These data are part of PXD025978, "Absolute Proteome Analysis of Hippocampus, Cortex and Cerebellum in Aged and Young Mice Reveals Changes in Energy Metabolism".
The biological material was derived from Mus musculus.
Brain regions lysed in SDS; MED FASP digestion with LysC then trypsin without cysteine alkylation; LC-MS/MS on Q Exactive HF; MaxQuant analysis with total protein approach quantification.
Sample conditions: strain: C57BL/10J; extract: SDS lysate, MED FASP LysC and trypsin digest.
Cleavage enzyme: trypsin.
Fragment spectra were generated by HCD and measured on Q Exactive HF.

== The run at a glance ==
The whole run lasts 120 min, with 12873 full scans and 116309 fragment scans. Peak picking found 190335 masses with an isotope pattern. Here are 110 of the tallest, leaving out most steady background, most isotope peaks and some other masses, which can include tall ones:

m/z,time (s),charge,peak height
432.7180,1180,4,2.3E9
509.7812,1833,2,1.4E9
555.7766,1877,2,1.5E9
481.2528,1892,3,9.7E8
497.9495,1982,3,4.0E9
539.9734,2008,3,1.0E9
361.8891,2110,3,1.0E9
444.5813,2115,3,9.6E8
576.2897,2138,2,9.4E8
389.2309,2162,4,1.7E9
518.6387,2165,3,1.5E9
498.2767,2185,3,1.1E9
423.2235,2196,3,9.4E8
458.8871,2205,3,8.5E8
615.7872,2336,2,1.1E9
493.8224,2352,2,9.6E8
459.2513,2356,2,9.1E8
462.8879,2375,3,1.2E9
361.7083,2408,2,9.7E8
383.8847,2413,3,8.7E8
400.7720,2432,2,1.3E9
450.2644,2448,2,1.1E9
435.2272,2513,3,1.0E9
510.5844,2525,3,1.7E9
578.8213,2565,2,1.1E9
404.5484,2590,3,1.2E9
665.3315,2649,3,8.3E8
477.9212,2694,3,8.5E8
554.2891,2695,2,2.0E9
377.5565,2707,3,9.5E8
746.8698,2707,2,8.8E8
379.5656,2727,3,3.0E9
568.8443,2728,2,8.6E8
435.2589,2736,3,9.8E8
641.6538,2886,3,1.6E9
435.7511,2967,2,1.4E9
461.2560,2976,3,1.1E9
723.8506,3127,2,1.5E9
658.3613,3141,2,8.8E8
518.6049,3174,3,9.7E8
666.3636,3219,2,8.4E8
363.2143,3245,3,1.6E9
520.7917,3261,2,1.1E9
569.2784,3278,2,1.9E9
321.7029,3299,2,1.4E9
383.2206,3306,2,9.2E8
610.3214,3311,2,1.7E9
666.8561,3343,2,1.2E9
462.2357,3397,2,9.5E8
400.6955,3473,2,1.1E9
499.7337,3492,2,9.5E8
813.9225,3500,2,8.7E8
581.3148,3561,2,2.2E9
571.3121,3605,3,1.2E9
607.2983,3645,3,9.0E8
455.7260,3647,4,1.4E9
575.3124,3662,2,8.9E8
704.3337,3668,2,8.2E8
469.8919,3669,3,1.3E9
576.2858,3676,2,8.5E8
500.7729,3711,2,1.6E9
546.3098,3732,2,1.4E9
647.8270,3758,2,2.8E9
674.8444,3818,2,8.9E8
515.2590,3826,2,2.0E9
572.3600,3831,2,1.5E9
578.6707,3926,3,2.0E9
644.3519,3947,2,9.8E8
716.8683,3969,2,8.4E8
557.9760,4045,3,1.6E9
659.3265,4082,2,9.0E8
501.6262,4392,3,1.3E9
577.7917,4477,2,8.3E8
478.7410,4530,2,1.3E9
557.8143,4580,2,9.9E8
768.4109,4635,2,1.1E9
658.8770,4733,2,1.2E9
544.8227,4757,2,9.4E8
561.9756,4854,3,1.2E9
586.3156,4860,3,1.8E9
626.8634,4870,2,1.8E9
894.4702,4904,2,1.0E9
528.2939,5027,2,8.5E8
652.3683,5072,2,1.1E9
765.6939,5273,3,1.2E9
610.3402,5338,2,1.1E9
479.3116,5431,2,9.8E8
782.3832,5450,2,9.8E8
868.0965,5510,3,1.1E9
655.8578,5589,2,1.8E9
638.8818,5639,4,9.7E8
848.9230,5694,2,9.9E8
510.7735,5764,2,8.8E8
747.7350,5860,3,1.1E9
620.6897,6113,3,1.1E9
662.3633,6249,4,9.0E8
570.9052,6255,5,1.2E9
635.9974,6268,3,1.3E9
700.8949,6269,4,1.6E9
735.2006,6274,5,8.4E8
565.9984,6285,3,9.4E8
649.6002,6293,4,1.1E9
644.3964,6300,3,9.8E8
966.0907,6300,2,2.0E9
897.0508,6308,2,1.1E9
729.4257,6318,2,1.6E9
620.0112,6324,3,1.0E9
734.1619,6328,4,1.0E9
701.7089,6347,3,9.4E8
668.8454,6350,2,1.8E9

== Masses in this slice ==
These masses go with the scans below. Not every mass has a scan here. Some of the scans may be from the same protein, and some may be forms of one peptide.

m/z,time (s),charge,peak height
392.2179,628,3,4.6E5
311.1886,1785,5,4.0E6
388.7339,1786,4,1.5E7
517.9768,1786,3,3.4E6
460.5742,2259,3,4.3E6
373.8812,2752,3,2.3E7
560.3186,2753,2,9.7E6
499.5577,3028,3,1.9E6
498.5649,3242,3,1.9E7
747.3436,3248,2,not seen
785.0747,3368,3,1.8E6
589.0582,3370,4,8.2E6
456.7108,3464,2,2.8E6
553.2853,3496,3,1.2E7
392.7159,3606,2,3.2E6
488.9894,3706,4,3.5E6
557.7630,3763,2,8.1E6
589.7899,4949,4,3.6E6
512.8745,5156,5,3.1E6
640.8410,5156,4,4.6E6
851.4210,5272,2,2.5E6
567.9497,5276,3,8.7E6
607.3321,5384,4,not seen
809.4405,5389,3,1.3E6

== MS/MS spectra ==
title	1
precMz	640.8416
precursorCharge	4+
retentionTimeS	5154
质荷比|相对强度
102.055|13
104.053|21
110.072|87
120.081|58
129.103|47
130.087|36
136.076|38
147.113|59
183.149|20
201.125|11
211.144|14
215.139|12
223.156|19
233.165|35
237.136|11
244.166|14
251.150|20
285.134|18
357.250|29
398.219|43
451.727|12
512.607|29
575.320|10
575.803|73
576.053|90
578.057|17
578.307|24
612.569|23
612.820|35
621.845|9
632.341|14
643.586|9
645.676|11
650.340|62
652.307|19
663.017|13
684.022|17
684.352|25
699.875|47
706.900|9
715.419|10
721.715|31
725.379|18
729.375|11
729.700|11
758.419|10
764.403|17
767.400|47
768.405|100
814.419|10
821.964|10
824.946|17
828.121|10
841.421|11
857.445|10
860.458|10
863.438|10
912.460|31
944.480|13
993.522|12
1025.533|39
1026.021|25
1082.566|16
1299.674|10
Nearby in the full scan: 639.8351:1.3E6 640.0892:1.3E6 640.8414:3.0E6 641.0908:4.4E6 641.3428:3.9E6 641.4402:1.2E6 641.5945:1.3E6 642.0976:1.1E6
Labelled peaks: 147.113 is y1 +K, 357.250 is y3 +PL, 575.320 is y5 +MS, 1299.674 is y12, 650.340 is y12++, 699.875 is y13++ +V, 768.405 is y14++ +H, 512.607 is y14+++, 824.946 is y15++ +L, 860.458 is y16++ +A, 645.676 is y18+++ +TN, 684.022 is y19+++ +D, 721.715 is y20+++ +I, 767.400 is y21+++ +H, 575.803 is y21++++, 612.569 is y22++++ +F, 398.219 is b3 +IFH, 841.421 is b7, 912.460 is b8 +A, 1025.533 is b9 +L, 993.522 is b18++, 129.103 is y1-H2O, 130.087 is y1-NH3, 857.445 is y8-NH3, 233.165 is a2, 183.149 is int(PL-CO), 211.144 is int(PL), 223.156 is int(HI-CO), 237.136 is int(HV), 251.150 is int(HI), 285.134 is int(FH), 102.055 is E immonium, 104.053 is M immonium, 110.072 is H immonium, 120.081 is F immonium, 576.053 is y21++++ M+1, 612.820 is y22++++ M+1, 684.352 is y19+++ M+1
Ranking:
  IFHIDTNALHVPRDGAEVMSPLK | near certain, 99%

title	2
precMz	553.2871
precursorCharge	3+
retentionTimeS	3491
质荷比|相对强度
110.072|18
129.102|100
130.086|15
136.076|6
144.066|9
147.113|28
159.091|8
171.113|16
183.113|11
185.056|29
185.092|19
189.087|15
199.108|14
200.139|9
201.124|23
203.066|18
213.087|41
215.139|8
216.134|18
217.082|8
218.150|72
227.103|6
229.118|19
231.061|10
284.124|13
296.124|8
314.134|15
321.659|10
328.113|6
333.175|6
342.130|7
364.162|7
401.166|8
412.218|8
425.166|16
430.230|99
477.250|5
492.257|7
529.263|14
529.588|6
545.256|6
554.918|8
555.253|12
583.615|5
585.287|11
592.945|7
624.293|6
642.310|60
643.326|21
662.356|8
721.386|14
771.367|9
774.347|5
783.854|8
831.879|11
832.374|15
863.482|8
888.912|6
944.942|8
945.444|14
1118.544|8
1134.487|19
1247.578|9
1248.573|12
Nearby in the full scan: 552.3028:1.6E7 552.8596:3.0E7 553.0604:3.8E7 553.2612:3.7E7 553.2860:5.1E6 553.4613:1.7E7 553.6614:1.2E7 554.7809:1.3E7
Labelled peaks: 147.113 is y1 +K, 585.287 is y5, 721.386 is y13++, 217.082 is b2 +DT, 129.102 is y1-H2O, 130.086 is y1-NH3, 189.087 is a2, 136.076 is Y immonium
Ranking:
  DTSSRVIQSVSSYTK | toss-up, 60%

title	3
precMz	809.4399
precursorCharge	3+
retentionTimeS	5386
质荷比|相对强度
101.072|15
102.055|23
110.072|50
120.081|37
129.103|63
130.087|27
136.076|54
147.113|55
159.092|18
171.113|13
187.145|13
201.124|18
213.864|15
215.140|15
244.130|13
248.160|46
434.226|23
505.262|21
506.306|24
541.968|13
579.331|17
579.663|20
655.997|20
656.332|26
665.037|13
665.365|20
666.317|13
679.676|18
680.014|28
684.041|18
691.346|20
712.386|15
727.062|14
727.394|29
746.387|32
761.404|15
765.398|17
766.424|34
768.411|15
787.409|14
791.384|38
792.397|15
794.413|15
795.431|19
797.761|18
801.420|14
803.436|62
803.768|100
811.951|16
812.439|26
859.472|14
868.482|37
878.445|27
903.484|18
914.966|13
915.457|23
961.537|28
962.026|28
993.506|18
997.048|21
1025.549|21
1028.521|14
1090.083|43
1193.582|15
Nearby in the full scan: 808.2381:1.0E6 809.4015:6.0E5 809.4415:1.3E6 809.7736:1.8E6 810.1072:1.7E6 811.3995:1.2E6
Labelled peaks: 147.113 is y1 +K, 248.160 is y2 +T, 434.226 is y4 +GE, 505.262 is y5 +A, 691.346 is y6 +W, 903.484 is y8 +VL, 787.409 is y14++, 766.424 is y20+++, 811.951 is b14++, 868.482 is b15++ +L, 961.537 is b16++ +W, 997.048 is b17++ +A, 1025.549 is b18++ +G, 1090.083 is b19++ +E, 129.103 is y1-H2O, 130.087 is y1-NH3, 244.130 is y5-H2O++, 859.472 is b15-H2O++, 102.055 is a1, 803.436 is parent-H2O+++, 803.768 is parent-NH3+++, 201.124 is int(LS), 110.072 is H immonium, 159.092 is W immonium
Ranking:
  ERNIRALLSTMHTVLWAGETK | very likely, 90%

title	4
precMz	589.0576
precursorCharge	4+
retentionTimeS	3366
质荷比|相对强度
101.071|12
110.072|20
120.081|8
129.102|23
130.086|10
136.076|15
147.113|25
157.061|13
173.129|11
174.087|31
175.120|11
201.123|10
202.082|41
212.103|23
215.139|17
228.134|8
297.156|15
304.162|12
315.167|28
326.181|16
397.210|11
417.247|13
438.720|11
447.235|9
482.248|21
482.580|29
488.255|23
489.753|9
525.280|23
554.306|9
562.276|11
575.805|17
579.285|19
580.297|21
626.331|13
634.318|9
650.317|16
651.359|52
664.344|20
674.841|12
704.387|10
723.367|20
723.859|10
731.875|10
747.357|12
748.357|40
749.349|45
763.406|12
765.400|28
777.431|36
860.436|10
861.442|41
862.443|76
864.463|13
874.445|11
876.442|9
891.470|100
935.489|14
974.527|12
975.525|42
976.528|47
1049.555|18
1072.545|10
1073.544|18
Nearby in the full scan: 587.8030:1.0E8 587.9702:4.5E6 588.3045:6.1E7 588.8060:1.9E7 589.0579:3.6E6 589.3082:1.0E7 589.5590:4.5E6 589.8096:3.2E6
Labelled peaks: 175.120 is y1 +R, 304.162 is y2 +E, 417.247 is y3 +I, 554.306 is y4 +H, 651.359 is y5 +P, 326.181 is y5++, 765.400 is y6 +N, 447.235 is y7++ +Q, 1049.555 is y9 +GV, 525.280 is y9++, 575.805 is y10++ +T, 626.331 is y11++ +T, 731.875 is y13++ +PN, 488.255 is y13+++, 664.344 is b6, 777.431 is b7 +L, 891.470 is b8 +N, 876.442 is y7-NH3, 438.720 is y7-NH3++, 974.527 is y8-H2O, 674.841 is y12-NH3++, 723.367 is y13-NH3++, 874.445 is b8-NH3, 101.071 is Q immonium, 110.072 is H immonium, 120.081 is F immonium
Ranking:
  STARFTLNPNTTGVQNPHIER | near certain, 99%

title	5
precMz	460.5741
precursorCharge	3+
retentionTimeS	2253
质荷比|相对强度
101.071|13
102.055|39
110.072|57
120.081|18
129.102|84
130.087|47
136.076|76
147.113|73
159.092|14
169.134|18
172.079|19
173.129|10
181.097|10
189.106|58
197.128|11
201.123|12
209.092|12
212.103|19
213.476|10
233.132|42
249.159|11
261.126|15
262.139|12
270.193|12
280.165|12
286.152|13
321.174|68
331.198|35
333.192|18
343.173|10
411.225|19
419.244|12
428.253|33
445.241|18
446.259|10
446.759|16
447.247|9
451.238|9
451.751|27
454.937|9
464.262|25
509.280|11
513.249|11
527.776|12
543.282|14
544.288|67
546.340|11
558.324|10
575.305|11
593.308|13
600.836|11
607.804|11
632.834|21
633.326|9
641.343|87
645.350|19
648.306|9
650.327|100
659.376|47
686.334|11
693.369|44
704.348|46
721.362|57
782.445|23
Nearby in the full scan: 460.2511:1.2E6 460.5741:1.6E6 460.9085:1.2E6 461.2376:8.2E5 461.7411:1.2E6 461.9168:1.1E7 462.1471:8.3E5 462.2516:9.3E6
Labelled peaks: 147.113 is y1 +K, 333.192 is y2 +W, 544.288 is y4 +PN, 641.343 is y5 +P, 321.174 is y5++, 527.776 is y9++, 129.102 is y1-H2O, 130.087 is y1-NH3, 209.092 is b2-H2O, 464.262 is b4-H2O, 593.308 is b5-H2O, 650.327 is b6-H2O, 721.362 is b7-H2O, 102.055 is a1, 343.173 is int(REG), 159.092 is W immonium
Ranking:
  EPVREGAPPNWK | very likely, 90%

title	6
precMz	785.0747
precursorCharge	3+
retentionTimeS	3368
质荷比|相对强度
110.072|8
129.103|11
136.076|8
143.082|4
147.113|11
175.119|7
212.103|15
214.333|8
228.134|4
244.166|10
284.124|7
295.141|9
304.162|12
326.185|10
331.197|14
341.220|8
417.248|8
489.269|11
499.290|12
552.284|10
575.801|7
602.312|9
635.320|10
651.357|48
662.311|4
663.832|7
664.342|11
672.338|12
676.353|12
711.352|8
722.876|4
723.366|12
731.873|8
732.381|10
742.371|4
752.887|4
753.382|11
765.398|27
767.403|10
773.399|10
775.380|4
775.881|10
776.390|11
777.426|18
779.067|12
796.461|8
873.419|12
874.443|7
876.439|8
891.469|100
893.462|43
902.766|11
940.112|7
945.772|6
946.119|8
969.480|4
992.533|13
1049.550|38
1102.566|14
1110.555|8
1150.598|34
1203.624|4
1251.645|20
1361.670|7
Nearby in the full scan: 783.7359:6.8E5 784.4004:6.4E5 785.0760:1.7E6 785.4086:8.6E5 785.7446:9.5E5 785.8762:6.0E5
Same neutral mass as scan 4, at another charge and at about the same time. Recurring here: scan 4's y2, y3, y5, y5++, y6, y9, y10++ and y13++.
Labelled peaks: 175.119 is y1 +R, 304.162 is y2 +E, 417.248 is y3 +I, 651.357 is y5 +PH, 326.185 is y5++, 765.398 is y6 +N, 893.462 is y7 +Q, 992.533 is y8 +V, 1049.550 is y9 +G, 1150.598 is y10 +T, 575.801 is y10++, 1251.645 is y11 +T, 731.873 is y13++ +PN, 664.342 is b6, 777.426 is b7 +L, 891.469 is b8 +N, 1102.566 is b10 +PN, 602.312 is b11++ +T, 1361.670 is b13 +TG, 876.439 is y7-NH3, 722.876 is y13-H2O++, 723.366 is y13-NH3++, 874.443 is b8-NH3, 672.338 is b13-H2O++, 779.067 is parent-H2O+++, 212.103 is int(NP), 228.134 is int(LN), 110.072 is H immonium, 732.381 is y13++ M+1
Ranking:
  STARFTLNPNTTGVQNPHIER | near certain, 99%

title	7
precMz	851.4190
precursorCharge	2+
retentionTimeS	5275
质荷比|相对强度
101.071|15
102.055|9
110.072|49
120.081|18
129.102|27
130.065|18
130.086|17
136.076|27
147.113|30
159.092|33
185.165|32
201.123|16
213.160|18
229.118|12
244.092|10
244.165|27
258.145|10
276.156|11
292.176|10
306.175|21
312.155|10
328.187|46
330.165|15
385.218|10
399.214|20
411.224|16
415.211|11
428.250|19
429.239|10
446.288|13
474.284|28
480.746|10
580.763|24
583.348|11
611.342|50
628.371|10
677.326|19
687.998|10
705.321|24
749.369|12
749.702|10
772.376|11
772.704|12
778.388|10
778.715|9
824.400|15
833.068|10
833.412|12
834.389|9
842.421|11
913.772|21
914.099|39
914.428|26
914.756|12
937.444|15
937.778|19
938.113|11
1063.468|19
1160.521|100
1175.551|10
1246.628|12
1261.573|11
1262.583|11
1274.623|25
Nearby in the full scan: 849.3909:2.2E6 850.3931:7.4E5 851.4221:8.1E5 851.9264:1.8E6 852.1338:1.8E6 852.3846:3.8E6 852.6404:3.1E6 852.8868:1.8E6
Labelled peaks: 147.113 is y1 +K, 1063.468 is y8, 1160.521 is y9 +P, 580.763 is y9++, 1261.573 is y10 +T, 213.160 is b2 +VI, 328.187 is b3 +D, 129.102 is y1-H2O, 130.086 is y1-NH3, 185.165 is a2, 842.421 is parent-H2O++, 312.155 is int(DLT-H2O), 330.165 is int(DLT), 102.055 is E immonium, 110.072 is H immonium, 136.076 is Y immonium, 159.092 is W immonium, 1262.583 is y10 M+1
Ranking:
  VIDLTPPWEHYCTK | very likely, 90%

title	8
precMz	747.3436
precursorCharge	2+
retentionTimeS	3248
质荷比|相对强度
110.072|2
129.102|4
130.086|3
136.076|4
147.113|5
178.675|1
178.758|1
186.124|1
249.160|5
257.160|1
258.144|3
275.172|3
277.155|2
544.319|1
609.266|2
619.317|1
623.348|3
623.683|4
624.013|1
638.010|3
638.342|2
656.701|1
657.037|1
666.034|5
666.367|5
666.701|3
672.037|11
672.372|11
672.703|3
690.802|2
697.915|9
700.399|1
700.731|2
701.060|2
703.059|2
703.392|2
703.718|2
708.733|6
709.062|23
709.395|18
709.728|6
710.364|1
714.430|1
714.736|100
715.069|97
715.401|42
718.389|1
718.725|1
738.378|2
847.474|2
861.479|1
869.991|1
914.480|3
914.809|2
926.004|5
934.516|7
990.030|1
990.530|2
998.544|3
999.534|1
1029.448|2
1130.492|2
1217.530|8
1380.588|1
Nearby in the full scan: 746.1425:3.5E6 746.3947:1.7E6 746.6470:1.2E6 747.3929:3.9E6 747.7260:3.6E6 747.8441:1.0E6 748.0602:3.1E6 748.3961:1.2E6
Labelled peaks: 147.113 is y1 +K, 710.364 is y5, 1029.448 is y8 +CTD, 1130.492 is y9 +T, 1217.530 is y10 +S, 609.266 is y10++, 1380.588 is y11 +Y, 690.802 is y11++, 277.155 is b2 +IY, 129.102 is y1-H2O, 130.086 is y1-NH3, 249.160 is a2, 136.076 is Y immonium
Ranking:
  IYSTCTDFERMK | very likely, 90%

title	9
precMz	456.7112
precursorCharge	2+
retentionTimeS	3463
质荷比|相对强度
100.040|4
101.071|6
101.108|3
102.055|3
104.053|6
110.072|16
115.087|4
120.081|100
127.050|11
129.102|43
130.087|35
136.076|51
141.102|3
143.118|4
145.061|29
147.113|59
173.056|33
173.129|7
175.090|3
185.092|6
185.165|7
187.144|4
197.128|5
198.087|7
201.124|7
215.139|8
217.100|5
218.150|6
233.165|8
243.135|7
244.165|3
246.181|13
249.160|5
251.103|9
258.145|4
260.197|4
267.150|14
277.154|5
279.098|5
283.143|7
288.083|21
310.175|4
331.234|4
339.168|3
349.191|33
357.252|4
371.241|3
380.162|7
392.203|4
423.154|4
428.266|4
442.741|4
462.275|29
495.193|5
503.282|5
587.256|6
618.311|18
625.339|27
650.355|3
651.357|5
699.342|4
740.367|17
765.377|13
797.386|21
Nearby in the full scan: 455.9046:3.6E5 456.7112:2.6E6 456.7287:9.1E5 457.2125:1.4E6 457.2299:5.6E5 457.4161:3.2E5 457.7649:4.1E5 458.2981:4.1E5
Labelled peaks: 147.113 is y1 +K, 218.150 is y2 +A, 625.339 is y5 +IMY, 797.386 is y7 +DG, 288.083 is b3 +DDG, 129.102 is y1-H2O, 130.087 is y1-NH3, 201.124 is y2-NH3, 101.108 is K immonium, 104.053 is M immonium, 136.076 is Y immonium
Ranking:
  DDGIMYAK | long shot, 15%
  DGDIMYAK | long shot, 15%

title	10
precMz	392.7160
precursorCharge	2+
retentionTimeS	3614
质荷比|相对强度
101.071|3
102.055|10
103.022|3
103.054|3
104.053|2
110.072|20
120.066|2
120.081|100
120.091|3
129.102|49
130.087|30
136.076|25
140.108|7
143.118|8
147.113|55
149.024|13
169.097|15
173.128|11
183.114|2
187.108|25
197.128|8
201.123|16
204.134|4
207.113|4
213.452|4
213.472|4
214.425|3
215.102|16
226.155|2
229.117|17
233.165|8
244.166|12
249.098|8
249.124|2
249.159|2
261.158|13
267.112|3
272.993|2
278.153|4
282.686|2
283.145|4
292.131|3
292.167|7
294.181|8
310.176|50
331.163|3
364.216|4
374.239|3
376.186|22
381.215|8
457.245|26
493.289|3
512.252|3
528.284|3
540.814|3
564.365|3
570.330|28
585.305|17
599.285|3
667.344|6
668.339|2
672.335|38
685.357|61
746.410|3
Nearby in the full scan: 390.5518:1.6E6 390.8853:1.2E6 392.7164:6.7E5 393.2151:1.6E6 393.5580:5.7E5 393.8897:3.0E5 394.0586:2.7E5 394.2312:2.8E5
Labelled peaks: none
Ranking: no peptide assigned

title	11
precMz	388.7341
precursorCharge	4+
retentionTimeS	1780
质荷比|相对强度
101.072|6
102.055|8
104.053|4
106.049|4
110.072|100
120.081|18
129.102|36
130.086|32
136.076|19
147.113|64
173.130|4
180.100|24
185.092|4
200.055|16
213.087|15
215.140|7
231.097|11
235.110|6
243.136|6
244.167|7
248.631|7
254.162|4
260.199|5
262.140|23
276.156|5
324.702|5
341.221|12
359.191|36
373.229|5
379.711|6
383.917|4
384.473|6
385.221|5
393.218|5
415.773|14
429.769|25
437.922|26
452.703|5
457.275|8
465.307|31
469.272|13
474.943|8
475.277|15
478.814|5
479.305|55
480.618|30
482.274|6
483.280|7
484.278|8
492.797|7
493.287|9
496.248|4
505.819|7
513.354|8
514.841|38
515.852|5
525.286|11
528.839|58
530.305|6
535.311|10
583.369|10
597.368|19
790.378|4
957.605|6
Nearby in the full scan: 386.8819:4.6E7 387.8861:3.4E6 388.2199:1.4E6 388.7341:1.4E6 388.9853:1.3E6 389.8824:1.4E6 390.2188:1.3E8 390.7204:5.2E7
Labelled peaks: 147.113 is y1 +K, 262.140 is y2 +D, 359.191 is y3 +P, 180.100 is y3++, 496.248 is y4 +H, 248.631 is y4++, 373.229 is b6++, 429.769 is b7++ +L, 957.605 is b8 +V, 479.305 is b8++, 528.839 is b9++ +V, 597.368 is b10++ +H, 469.272 is b12+++ +PD, 129.102 is y1-H2O, 130.086 is y1-NH3, 384.473 is parent-NH3++++, 185.092 is int(PD-CO), 213.087 is int(PD), 110.072 is H immonium, 136.076 is Y immonium
Ranking:
  VYRRAVLVVHPDK | near certain, 99%

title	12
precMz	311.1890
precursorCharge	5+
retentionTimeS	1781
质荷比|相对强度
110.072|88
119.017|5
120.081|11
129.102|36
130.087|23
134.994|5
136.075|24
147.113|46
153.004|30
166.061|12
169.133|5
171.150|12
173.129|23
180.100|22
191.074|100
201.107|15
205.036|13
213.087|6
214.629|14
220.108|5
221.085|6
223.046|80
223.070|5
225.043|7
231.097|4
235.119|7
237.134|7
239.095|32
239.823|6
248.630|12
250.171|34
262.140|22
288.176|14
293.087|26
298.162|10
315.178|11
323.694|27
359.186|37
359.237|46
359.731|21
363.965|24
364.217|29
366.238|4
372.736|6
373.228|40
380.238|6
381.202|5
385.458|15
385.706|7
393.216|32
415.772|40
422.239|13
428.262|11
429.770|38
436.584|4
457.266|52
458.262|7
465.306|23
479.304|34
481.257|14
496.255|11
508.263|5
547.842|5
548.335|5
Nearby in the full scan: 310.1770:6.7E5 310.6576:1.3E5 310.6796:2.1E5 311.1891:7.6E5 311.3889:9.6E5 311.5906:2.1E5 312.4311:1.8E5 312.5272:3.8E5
The same neutral mass as scan 11, at another charge and at about the same time. Recurring here: that scan's b6++, b7++, b8++, y1, y2, y3++, y4 and y4++.
Labelled peaks: 147.113 is y1 +K, 262.140 is y2 +D, 180.100 is y3++ +P, 496.255 is y4 +H, 248.630 is y4++, 298.162 is y5++ +V, 288.176 is b4++, 323.694 is b5++ +A, 373.228 is b6++ +V, 429.770 is b7++ +L, 479.304 is b8++ +V, 129.102 is y1-H2O, 130.087 is y1-NH3, 315.178 is b5-NH3++, 110.072 is H immonium, 136.075 is Y immonium
Ranking:
  VYRRAVLVVHPDK | near certain, 99%

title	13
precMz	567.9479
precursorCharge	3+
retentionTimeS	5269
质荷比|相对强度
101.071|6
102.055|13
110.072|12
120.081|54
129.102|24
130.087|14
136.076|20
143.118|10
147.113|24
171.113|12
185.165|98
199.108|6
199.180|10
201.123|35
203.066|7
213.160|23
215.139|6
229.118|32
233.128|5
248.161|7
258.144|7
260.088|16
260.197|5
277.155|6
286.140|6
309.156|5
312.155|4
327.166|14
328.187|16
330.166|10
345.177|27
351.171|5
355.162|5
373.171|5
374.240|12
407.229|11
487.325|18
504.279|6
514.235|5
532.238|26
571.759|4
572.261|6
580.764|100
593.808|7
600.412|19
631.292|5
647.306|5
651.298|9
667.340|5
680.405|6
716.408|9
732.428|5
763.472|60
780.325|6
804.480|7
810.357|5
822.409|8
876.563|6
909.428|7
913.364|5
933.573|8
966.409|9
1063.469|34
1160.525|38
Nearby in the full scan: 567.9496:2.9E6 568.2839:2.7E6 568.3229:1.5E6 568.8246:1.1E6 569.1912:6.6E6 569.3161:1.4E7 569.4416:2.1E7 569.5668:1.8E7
The same neutral mass as scan 7, at another charge and at about the same time. Recurring here: that scan's b2, b3, y1, y8, y9 and y9++.
Labelled peaks: 147.113 is y1 +K, 248.161 is y2 +T, 351.171 is y3 +C, 514.235 is y4 +Y, 651.298 is y5 +H, 966.409 is y7 +WE, 1063.469 is y8 +P, 532.238 is y8++, 1160.525 is y9 +P, 580.764 is y9++, 631.292 is y10++ +T, 213.160 is b2 +VI, 328.187 is b3 +D, 129.102 is y1-H2O, 130.087 is y1-NH3, 571.759 is y9-H2O++, 667.340 is b11-H2O++, 185.165 is a2, 171.113 is int(TP-CO), 199.108 is int(TP), 201.123 is int(ID-CO), 215.139 is int(LT), 229.118 is int(ID), 312.155 is int(DLT-H2O), 330.166 is int(DLT), 810.357 is int(PPWEHY), 102.055 is E immonium, 110.072 is H immonium, 136.076 is Y immonium, 572.261 is y9-H2O++ M+1
Ranking:
  VIDLTPPWEHYCTK | near certain, 99%
Apparently also in the isolation window: SDGIYIINLK (2+), giving 203.066 is b2, 260.088 is b3, 260.197 is y2, 373.171 is b4, 374.240 is y3, 487.325 is y4, 600.412 is y5, 763.472 is y6, 876.563 is y7, 933.573 is y8

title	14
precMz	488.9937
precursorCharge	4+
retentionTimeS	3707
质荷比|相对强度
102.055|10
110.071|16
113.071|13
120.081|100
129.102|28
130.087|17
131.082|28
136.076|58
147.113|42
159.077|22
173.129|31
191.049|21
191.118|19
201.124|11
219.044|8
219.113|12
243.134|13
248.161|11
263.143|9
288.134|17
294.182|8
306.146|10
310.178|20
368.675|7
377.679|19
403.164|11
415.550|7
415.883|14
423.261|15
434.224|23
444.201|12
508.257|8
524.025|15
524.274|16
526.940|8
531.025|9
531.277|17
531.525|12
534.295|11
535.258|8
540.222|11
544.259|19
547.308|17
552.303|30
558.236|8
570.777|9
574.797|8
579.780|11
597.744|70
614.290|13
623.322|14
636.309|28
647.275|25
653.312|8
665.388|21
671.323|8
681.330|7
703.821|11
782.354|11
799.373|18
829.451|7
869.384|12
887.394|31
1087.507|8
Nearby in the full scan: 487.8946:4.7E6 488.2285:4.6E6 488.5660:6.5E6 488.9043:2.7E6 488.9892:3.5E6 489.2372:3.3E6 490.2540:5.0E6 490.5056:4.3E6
Labelled peaks: 147.113 is y1 +K, 248.161 is y2 +T, 434.224 is y4 +GE, 547.308 is y5 +I, 570.777 is y10++, 540.222 is b9++, 597.744 is b10++ +D, 647.275 is b11++ +V, 703.821 is b12++ +L, 129.102 is y1-H2O, 130.087 is y1-NH3, 102.055 is E immonium, 136.076 is Y immonium
Ranking:
  QRN[Deamidated]GCRPYCDVLIGETK | very likely, 85%
  Q[Deamidated]RNGCRPYCDVLIGETK | long shot, 5%

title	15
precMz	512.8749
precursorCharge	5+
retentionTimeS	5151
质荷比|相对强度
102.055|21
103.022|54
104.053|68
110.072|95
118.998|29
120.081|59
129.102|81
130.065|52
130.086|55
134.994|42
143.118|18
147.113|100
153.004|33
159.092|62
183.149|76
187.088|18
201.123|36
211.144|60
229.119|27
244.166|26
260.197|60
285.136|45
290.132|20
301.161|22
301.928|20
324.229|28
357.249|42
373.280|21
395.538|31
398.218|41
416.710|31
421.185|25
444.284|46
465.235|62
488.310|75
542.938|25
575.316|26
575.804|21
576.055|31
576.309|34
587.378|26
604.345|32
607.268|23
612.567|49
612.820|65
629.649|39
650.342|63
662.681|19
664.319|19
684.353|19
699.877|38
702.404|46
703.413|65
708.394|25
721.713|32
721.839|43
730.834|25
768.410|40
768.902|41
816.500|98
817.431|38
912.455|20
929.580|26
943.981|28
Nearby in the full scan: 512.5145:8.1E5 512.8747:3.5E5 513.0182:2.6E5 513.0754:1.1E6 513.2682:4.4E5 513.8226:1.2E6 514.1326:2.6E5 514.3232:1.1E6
Same neutral mass as scan 1, in a different charge state and at about the same time. Shared peaks include that scan's b8, y1, y3, y5, y12++, y13++, y14++ and y20+++.
Labelled peaks: 147.113 is y1 +K, 260.197 is y2 +L, 357.249 is y3 +P, 444.284 is y4 +S, 575.316 is y5 +M, 650.342 is y12++, 699.877 is y13++ +V, 768.410 is y14++ +H, 721.713 is y20+++, 398.218 is b3 +IFH, 912.455 is b8, 943.981 is b17++, 629.649 is b17+++, 662.681 is b18+++ +V, 129.102 is y1-H2O, 130.086 is y1-NH3, 102.055 is E immonium, 104.053 is M immonium, 110.072 is H immonium, 120.081 is F immonium
Ranking:
  IFHIDTNALHVPRDGAEVMSPLK | near certain, 99%

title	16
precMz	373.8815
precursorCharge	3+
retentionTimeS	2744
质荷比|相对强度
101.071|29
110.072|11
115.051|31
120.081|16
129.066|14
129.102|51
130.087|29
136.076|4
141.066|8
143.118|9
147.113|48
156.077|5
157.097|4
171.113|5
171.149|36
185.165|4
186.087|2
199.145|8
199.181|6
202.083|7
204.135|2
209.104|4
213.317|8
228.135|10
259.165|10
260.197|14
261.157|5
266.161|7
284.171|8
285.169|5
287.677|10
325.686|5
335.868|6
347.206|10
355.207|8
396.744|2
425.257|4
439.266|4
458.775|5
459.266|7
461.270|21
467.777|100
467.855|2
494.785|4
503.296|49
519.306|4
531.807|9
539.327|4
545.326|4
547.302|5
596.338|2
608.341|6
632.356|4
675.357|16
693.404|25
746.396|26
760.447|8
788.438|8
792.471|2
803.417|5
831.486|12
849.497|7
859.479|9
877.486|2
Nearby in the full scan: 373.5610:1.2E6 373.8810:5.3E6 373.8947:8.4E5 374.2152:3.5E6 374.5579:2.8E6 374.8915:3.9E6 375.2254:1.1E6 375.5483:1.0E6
Labelled peaks: 147.113 is y1 +K, 260.197 is y2 +L, 461.270 is y4 +SN, 608.341 is y5 +F, 439.266 is y7++ +RL, 467.777 is y8++ +G, 503.296 is y9++ +A, 335.868 is y9+++, 531.807 is y10++ +G, 115.051 is b2 +GG, 186.087 is b3 +A, 746.396 is b8, 129.102 is y1-H2O, 130.087 is y1-NH3, 458.775 is y8-H2O++, 459.266 is y8-NH3++, 494.785 is y9-NH3++, 101.071 is int(GA-CO), 129.066 is int(GA), 202.083 is int(SN), 228.135 is int(NL), 285.169 is int(AGR), 120.081 is F immonium
Ranking:
  GGAGRLFSNLK | near certain, 99%

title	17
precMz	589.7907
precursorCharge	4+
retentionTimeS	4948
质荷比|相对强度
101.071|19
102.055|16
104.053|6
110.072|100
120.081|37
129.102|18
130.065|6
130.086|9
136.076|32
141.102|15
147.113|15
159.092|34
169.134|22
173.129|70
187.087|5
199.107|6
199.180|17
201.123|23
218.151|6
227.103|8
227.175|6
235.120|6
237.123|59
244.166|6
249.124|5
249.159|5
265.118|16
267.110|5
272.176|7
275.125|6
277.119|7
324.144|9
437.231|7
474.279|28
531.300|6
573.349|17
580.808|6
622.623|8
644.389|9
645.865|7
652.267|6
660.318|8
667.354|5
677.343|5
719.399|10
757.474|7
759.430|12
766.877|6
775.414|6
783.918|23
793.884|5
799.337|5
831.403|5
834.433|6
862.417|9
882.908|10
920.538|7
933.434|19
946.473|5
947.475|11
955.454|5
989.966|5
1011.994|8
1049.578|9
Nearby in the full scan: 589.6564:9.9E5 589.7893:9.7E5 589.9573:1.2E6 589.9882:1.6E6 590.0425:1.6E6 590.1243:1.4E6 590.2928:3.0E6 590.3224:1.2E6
Labelled peaks: 147.113 is y1 +K, 218.151 is y2 +A, 766.877 is y13++, 831.403 is y14++ +E, 882.908 is y15++ +C, 933.434 is y16++ +T, 622.623 is y16+++, 989.966 is y17++ +L, 660.318 is y17+++, 265.118 is b2 +TY, 129.102 is y1-H2O, 130.086 is y1-NH3, 201.123 is y2-NH3, 237.123 is a2, 102.055 is E immonium, 104.053 is M immonium, 110.072 is H immonium, 136.076 is Y immonium
Ranking:
  TYILTCEHDVLRDDGIMYAK | very likely, 90%

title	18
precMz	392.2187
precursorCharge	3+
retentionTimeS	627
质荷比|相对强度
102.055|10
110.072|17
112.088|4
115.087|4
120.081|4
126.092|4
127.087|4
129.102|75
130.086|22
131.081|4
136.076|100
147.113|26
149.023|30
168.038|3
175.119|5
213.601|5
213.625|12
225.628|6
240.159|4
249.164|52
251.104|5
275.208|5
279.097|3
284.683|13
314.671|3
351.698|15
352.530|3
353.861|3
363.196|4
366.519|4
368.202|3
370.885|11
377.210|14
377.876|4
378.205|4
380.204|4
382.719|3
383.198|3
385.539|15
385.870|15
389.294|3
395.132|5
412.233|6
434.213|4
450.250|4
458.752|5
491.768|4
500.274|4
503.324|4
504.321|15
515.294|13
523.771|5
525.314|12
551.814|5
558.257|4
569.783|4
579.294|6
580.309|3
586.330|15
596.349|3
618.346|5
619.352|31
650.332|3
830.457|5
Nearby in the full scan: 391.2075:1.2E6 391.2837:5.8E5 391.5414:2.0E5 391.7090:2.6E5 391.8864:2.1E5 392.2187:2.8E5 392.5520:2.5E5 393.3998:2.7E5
Labelled peaks: 147.113 is y1 +K, 450.250 is y3 +M[Oxidation]R, 225.628 is y3++, 579.294 is y4 +E, 650.332 is y5 +A, 412.233 is b4, 525.314 is b5 +I, 596.349 is b6 +A, 363.196 is b7++ +E, 129.102 is y1-H2O, 130.086 is y1-NH3, 515.294 is y4-CH4SO, 586.330 is y5-CH4SO, 127.087 is a2, 370.885 is parent-CH4SO+++, 102.055 is E immonium, 112.088 is R-NH3 immonium
Ranking:
  GPRTIAEM[Oxidation]RK | very likely, 90%

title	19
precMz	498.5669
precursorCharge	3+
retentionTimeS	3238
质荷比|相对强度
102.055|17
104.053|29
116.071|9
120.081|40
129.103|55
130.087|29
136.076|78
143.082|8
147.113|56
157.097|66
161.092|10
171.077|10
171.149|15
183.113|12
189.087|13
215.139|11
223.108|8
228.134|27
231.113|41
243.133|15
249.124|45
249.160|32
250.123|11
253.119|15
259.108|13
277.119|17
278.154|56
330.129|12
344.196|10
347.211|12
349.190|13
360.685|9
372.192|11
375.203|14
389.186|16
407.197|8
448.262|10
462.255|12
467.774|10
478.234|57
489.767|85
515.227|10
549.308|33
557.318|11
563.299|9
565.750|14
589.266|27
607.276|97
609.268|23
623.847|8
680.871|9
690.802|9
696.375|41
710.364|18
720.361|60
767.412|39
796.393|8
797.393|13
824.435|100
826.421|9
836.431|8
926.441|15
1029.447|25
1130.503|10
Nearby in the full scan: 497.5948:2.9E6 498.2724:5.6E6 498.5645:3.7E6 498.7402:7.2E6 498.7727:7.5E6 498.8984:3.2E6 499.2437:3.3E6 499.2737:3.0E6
The same neutral mass as scan 8, at another charge and at about the same time. The peaks in common include scan 8's y1, y5, y8, y9, y10++ and y11++.
Labelled peaks: 147.113 is y1 +K, 278.154 is y2 +M, 563.299 is y4 +ER, 710.364 is y5 +F, 926.441 is y7 +TD, 1029.447 is y8 +C, 515.227 is y8++, 1130.503 is y9 +T, 565.750 is y9++, 609.268 is y10++ +S, 690.802 is y11++ +Y, 129.103 is y1-H2O, 130.087 is y1-NH3, 249.160 is a2, 102.055 is E immonium, 104.053 is M immonium, 120.081 is F immonium, 136.076 is Y immonium
Ranking:
  IYSTCTDFERMK | near certain, 98%

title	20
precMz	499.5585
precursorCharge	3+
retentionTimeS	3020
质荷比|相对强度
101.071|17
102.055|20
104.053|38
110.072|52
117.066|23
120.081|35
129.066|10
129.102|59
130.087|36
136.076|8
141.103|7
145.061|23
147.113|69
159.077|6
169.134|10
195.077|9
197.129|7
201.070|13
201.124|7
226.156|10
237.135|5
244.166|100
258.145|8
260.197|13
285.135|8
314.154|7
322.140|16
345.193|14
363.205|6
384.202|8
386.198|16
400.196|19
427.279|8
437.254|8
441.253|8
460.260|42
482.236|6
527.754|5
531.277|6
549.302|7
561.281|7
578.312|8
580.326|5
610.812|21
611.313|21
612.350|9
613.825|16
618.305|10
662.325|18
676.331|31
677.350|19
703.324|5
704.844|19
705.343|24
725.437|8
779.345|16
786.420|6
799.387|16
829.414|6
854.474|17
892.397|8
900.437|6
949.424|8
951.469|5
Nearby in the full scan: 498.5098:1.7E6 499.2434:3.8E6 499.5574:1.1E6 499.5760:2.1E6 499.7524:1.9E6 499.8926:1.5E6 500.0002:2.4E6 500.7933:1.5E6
Labelled peaks: none
Ranking: no peptide assigned

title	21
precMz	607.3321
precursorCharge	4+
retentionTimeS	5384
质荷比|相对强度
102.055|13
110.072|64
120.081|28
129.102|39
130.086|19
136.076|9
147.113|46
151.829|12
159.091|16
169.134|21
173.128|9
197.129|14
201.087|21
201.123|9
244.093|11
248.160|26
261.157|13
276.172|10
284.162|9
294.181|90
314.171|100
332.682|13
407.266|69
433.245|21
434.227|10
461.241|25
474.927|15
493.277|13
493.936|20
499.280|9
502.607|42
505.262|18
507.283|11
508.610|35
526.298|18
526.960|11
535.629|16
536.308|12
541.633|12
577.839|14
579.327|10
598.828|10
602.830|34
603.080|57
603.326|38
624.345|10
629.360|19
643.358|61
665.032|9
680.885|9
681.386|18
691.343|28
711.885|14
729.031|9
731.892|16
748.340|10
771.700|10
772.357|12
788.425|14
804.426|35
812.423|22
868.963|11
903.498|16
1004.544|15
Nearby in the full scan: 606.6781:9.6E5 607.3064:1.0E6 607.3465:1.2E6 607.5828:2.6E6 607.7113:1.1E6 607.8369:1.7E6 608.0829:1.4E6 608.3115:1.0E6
Same neutral mass as scan 3, in a different charge state and at about the same time. The peaks in common include scan 3's y1, y2, y4, y5, y6 and y8.
Labelled peaks: 147.113 is y1 +K, 248.160 is y2 +T, 434.227 is y4 +GE, 505.262 is y5 +A, 691.343 is y6 +W, 804.426 is y7 +L, 903.498 is y8 +V, 1004.544 is y9 +T, 577.839 is b10++, 643.358 is b11++ +M, 711.885 is b12++ +H, 474.927 is b12+++, 508.610 is b13+++ +T, 541.633 is b14+++ +V, 579.327 is b15+++ +L, 665.032 is b17+++ +WA, 129.102 is y1-H2O, 130.086 is y1-NH3, 102.055 is a1, 602.830 is parent-H2O++++, 603.080 is parent-NH3++++, 110.072 is H immonium, 159.091 is W immonium, 603.326 is parent-NH3++++ M+1
Ranking:
  ERNIRALLSTMHTVLWAGETK | near certain, 99%

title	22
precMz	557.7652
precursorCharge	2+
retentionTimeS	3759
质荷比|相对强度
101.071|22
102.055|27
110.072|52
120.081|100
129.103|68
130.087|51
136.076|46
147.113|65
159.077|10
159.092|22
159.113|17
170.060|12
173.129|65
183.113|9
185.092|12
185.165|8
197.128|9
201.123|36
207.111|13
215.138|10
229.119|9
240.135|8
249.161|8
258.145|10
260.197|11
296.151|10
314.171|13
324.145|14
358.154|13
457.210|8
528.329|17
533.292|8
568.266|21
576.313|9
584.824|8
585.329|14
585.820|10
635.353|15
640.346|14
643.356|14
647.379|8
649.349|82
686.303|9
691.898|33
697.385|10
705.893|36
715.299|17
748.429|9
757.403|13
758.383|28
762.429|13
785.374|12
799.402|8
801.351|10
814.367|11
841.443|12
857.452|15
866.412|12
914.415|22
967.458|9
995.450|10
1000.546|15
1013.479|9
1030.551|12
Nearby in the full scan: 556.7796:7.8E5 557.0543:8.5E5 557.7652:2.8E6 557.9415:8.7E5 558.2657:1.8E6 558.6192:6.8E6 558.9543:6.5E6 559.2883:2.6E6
Labelled peaks: 147.113 is y1 +K, 686.303 is y6, 785.374 is y7 +V, 914.415 is y8 +E, 1013.479 is y9 +V, 201.123 is b2 +TV, 129.103 is y1-H2O, 130.087 is y1-NH3, 183.113 is b2-H2O, 173.129 is a2, 102.055 is E immonium, 136.076 is Y immonium
Ranking:
  TVEVACYVCK | very likely, 90%

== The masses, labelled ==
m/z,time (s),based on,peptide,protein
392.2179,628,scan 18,GPRTIAEM[Oxidation]RK,Dnajc6
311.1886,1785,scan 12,VYRRAVLVVHPDK,Dnajc6
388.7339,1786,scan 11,VYRRAVLVVHPDK,Dnajc6
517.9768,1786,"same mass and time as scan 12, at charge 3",VYRRAVLVVHPDK,Dnajc6
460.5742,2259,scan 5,EPVREGAPPNWK,Actl6b
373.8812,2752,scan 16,GGAGRLFSNLK,Dnajc6
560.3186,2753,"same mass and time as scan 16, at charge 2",GGAGRLFSNLK,Dnajc6
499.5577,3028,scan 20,unassigned,-
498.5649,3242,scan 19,IYSTCTDFERMK,Dnajc6
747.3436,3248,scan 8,IYSTCTDFERMK,Dnajc6
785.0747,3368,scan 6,STARFTLNPNTTGVQNPHIER,Map2k4
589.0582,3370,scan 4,STARFTLNPNTTGVQNPHIER,Map2k4
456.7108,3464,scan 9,DDGIMYAK (only a guess),"Nceh1, if the peptide is right"
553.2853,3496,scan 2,DTSSRVIQSVSSYTK (uncertain),"Dnajc6, if the peptide is right"
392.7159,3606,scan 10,unassigned,-
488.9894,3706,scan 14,QRN[Deamidated]GCRPYCDVLIGETK,Dnajc6
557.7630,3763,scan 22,TVEVACYVCK,Map2k4
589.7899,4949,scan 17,TYILTCEHDVLRDDGIMYAK,Nceh1
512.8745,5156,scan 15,IFHIDTNALHVPRDGAEVMSPLK,Actl6b
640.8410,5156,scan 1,IFHIDTNALHVPRDGAEVMSPLK,Actl6b
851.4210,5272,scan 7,VIDLTPPWEHYCTK,Dnajc6
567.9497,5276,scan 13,VIDLTPPWEHYCTK,Dnajc6
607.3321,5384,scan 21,ERNIRALLSTMHTVLWAGETK,Dnajc6
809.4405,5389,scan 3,ERNIRALLSTMHTVLWAGETK,Dnajc6

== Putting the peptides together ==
- Scans 1, 5 and 15: 2 peptides of Actin-like protein 6B (Actl6b, Q99MR0). These scans cover residues 64-86 and 224-235 of its 426 residues.
- Scans 3, 7, 8, 11, 12, 13, 14, 16, 18, 19 and 21: 7 peptides of Auxilin (Dnajc6, Q80TZ3). These scans cover residues 53-63, 272-300, 396-409, 824-833, 855-875 and 893-905 of its 938 residues. Scan 2 may belong here too.
- Scans 4, 6 and 22: 2 peptides of Dual specificity mitogen-activated protein kinase kinase 4 (Map2k4, P47809). These scans cover residues 53-73 and 372-381 of its 397 residues.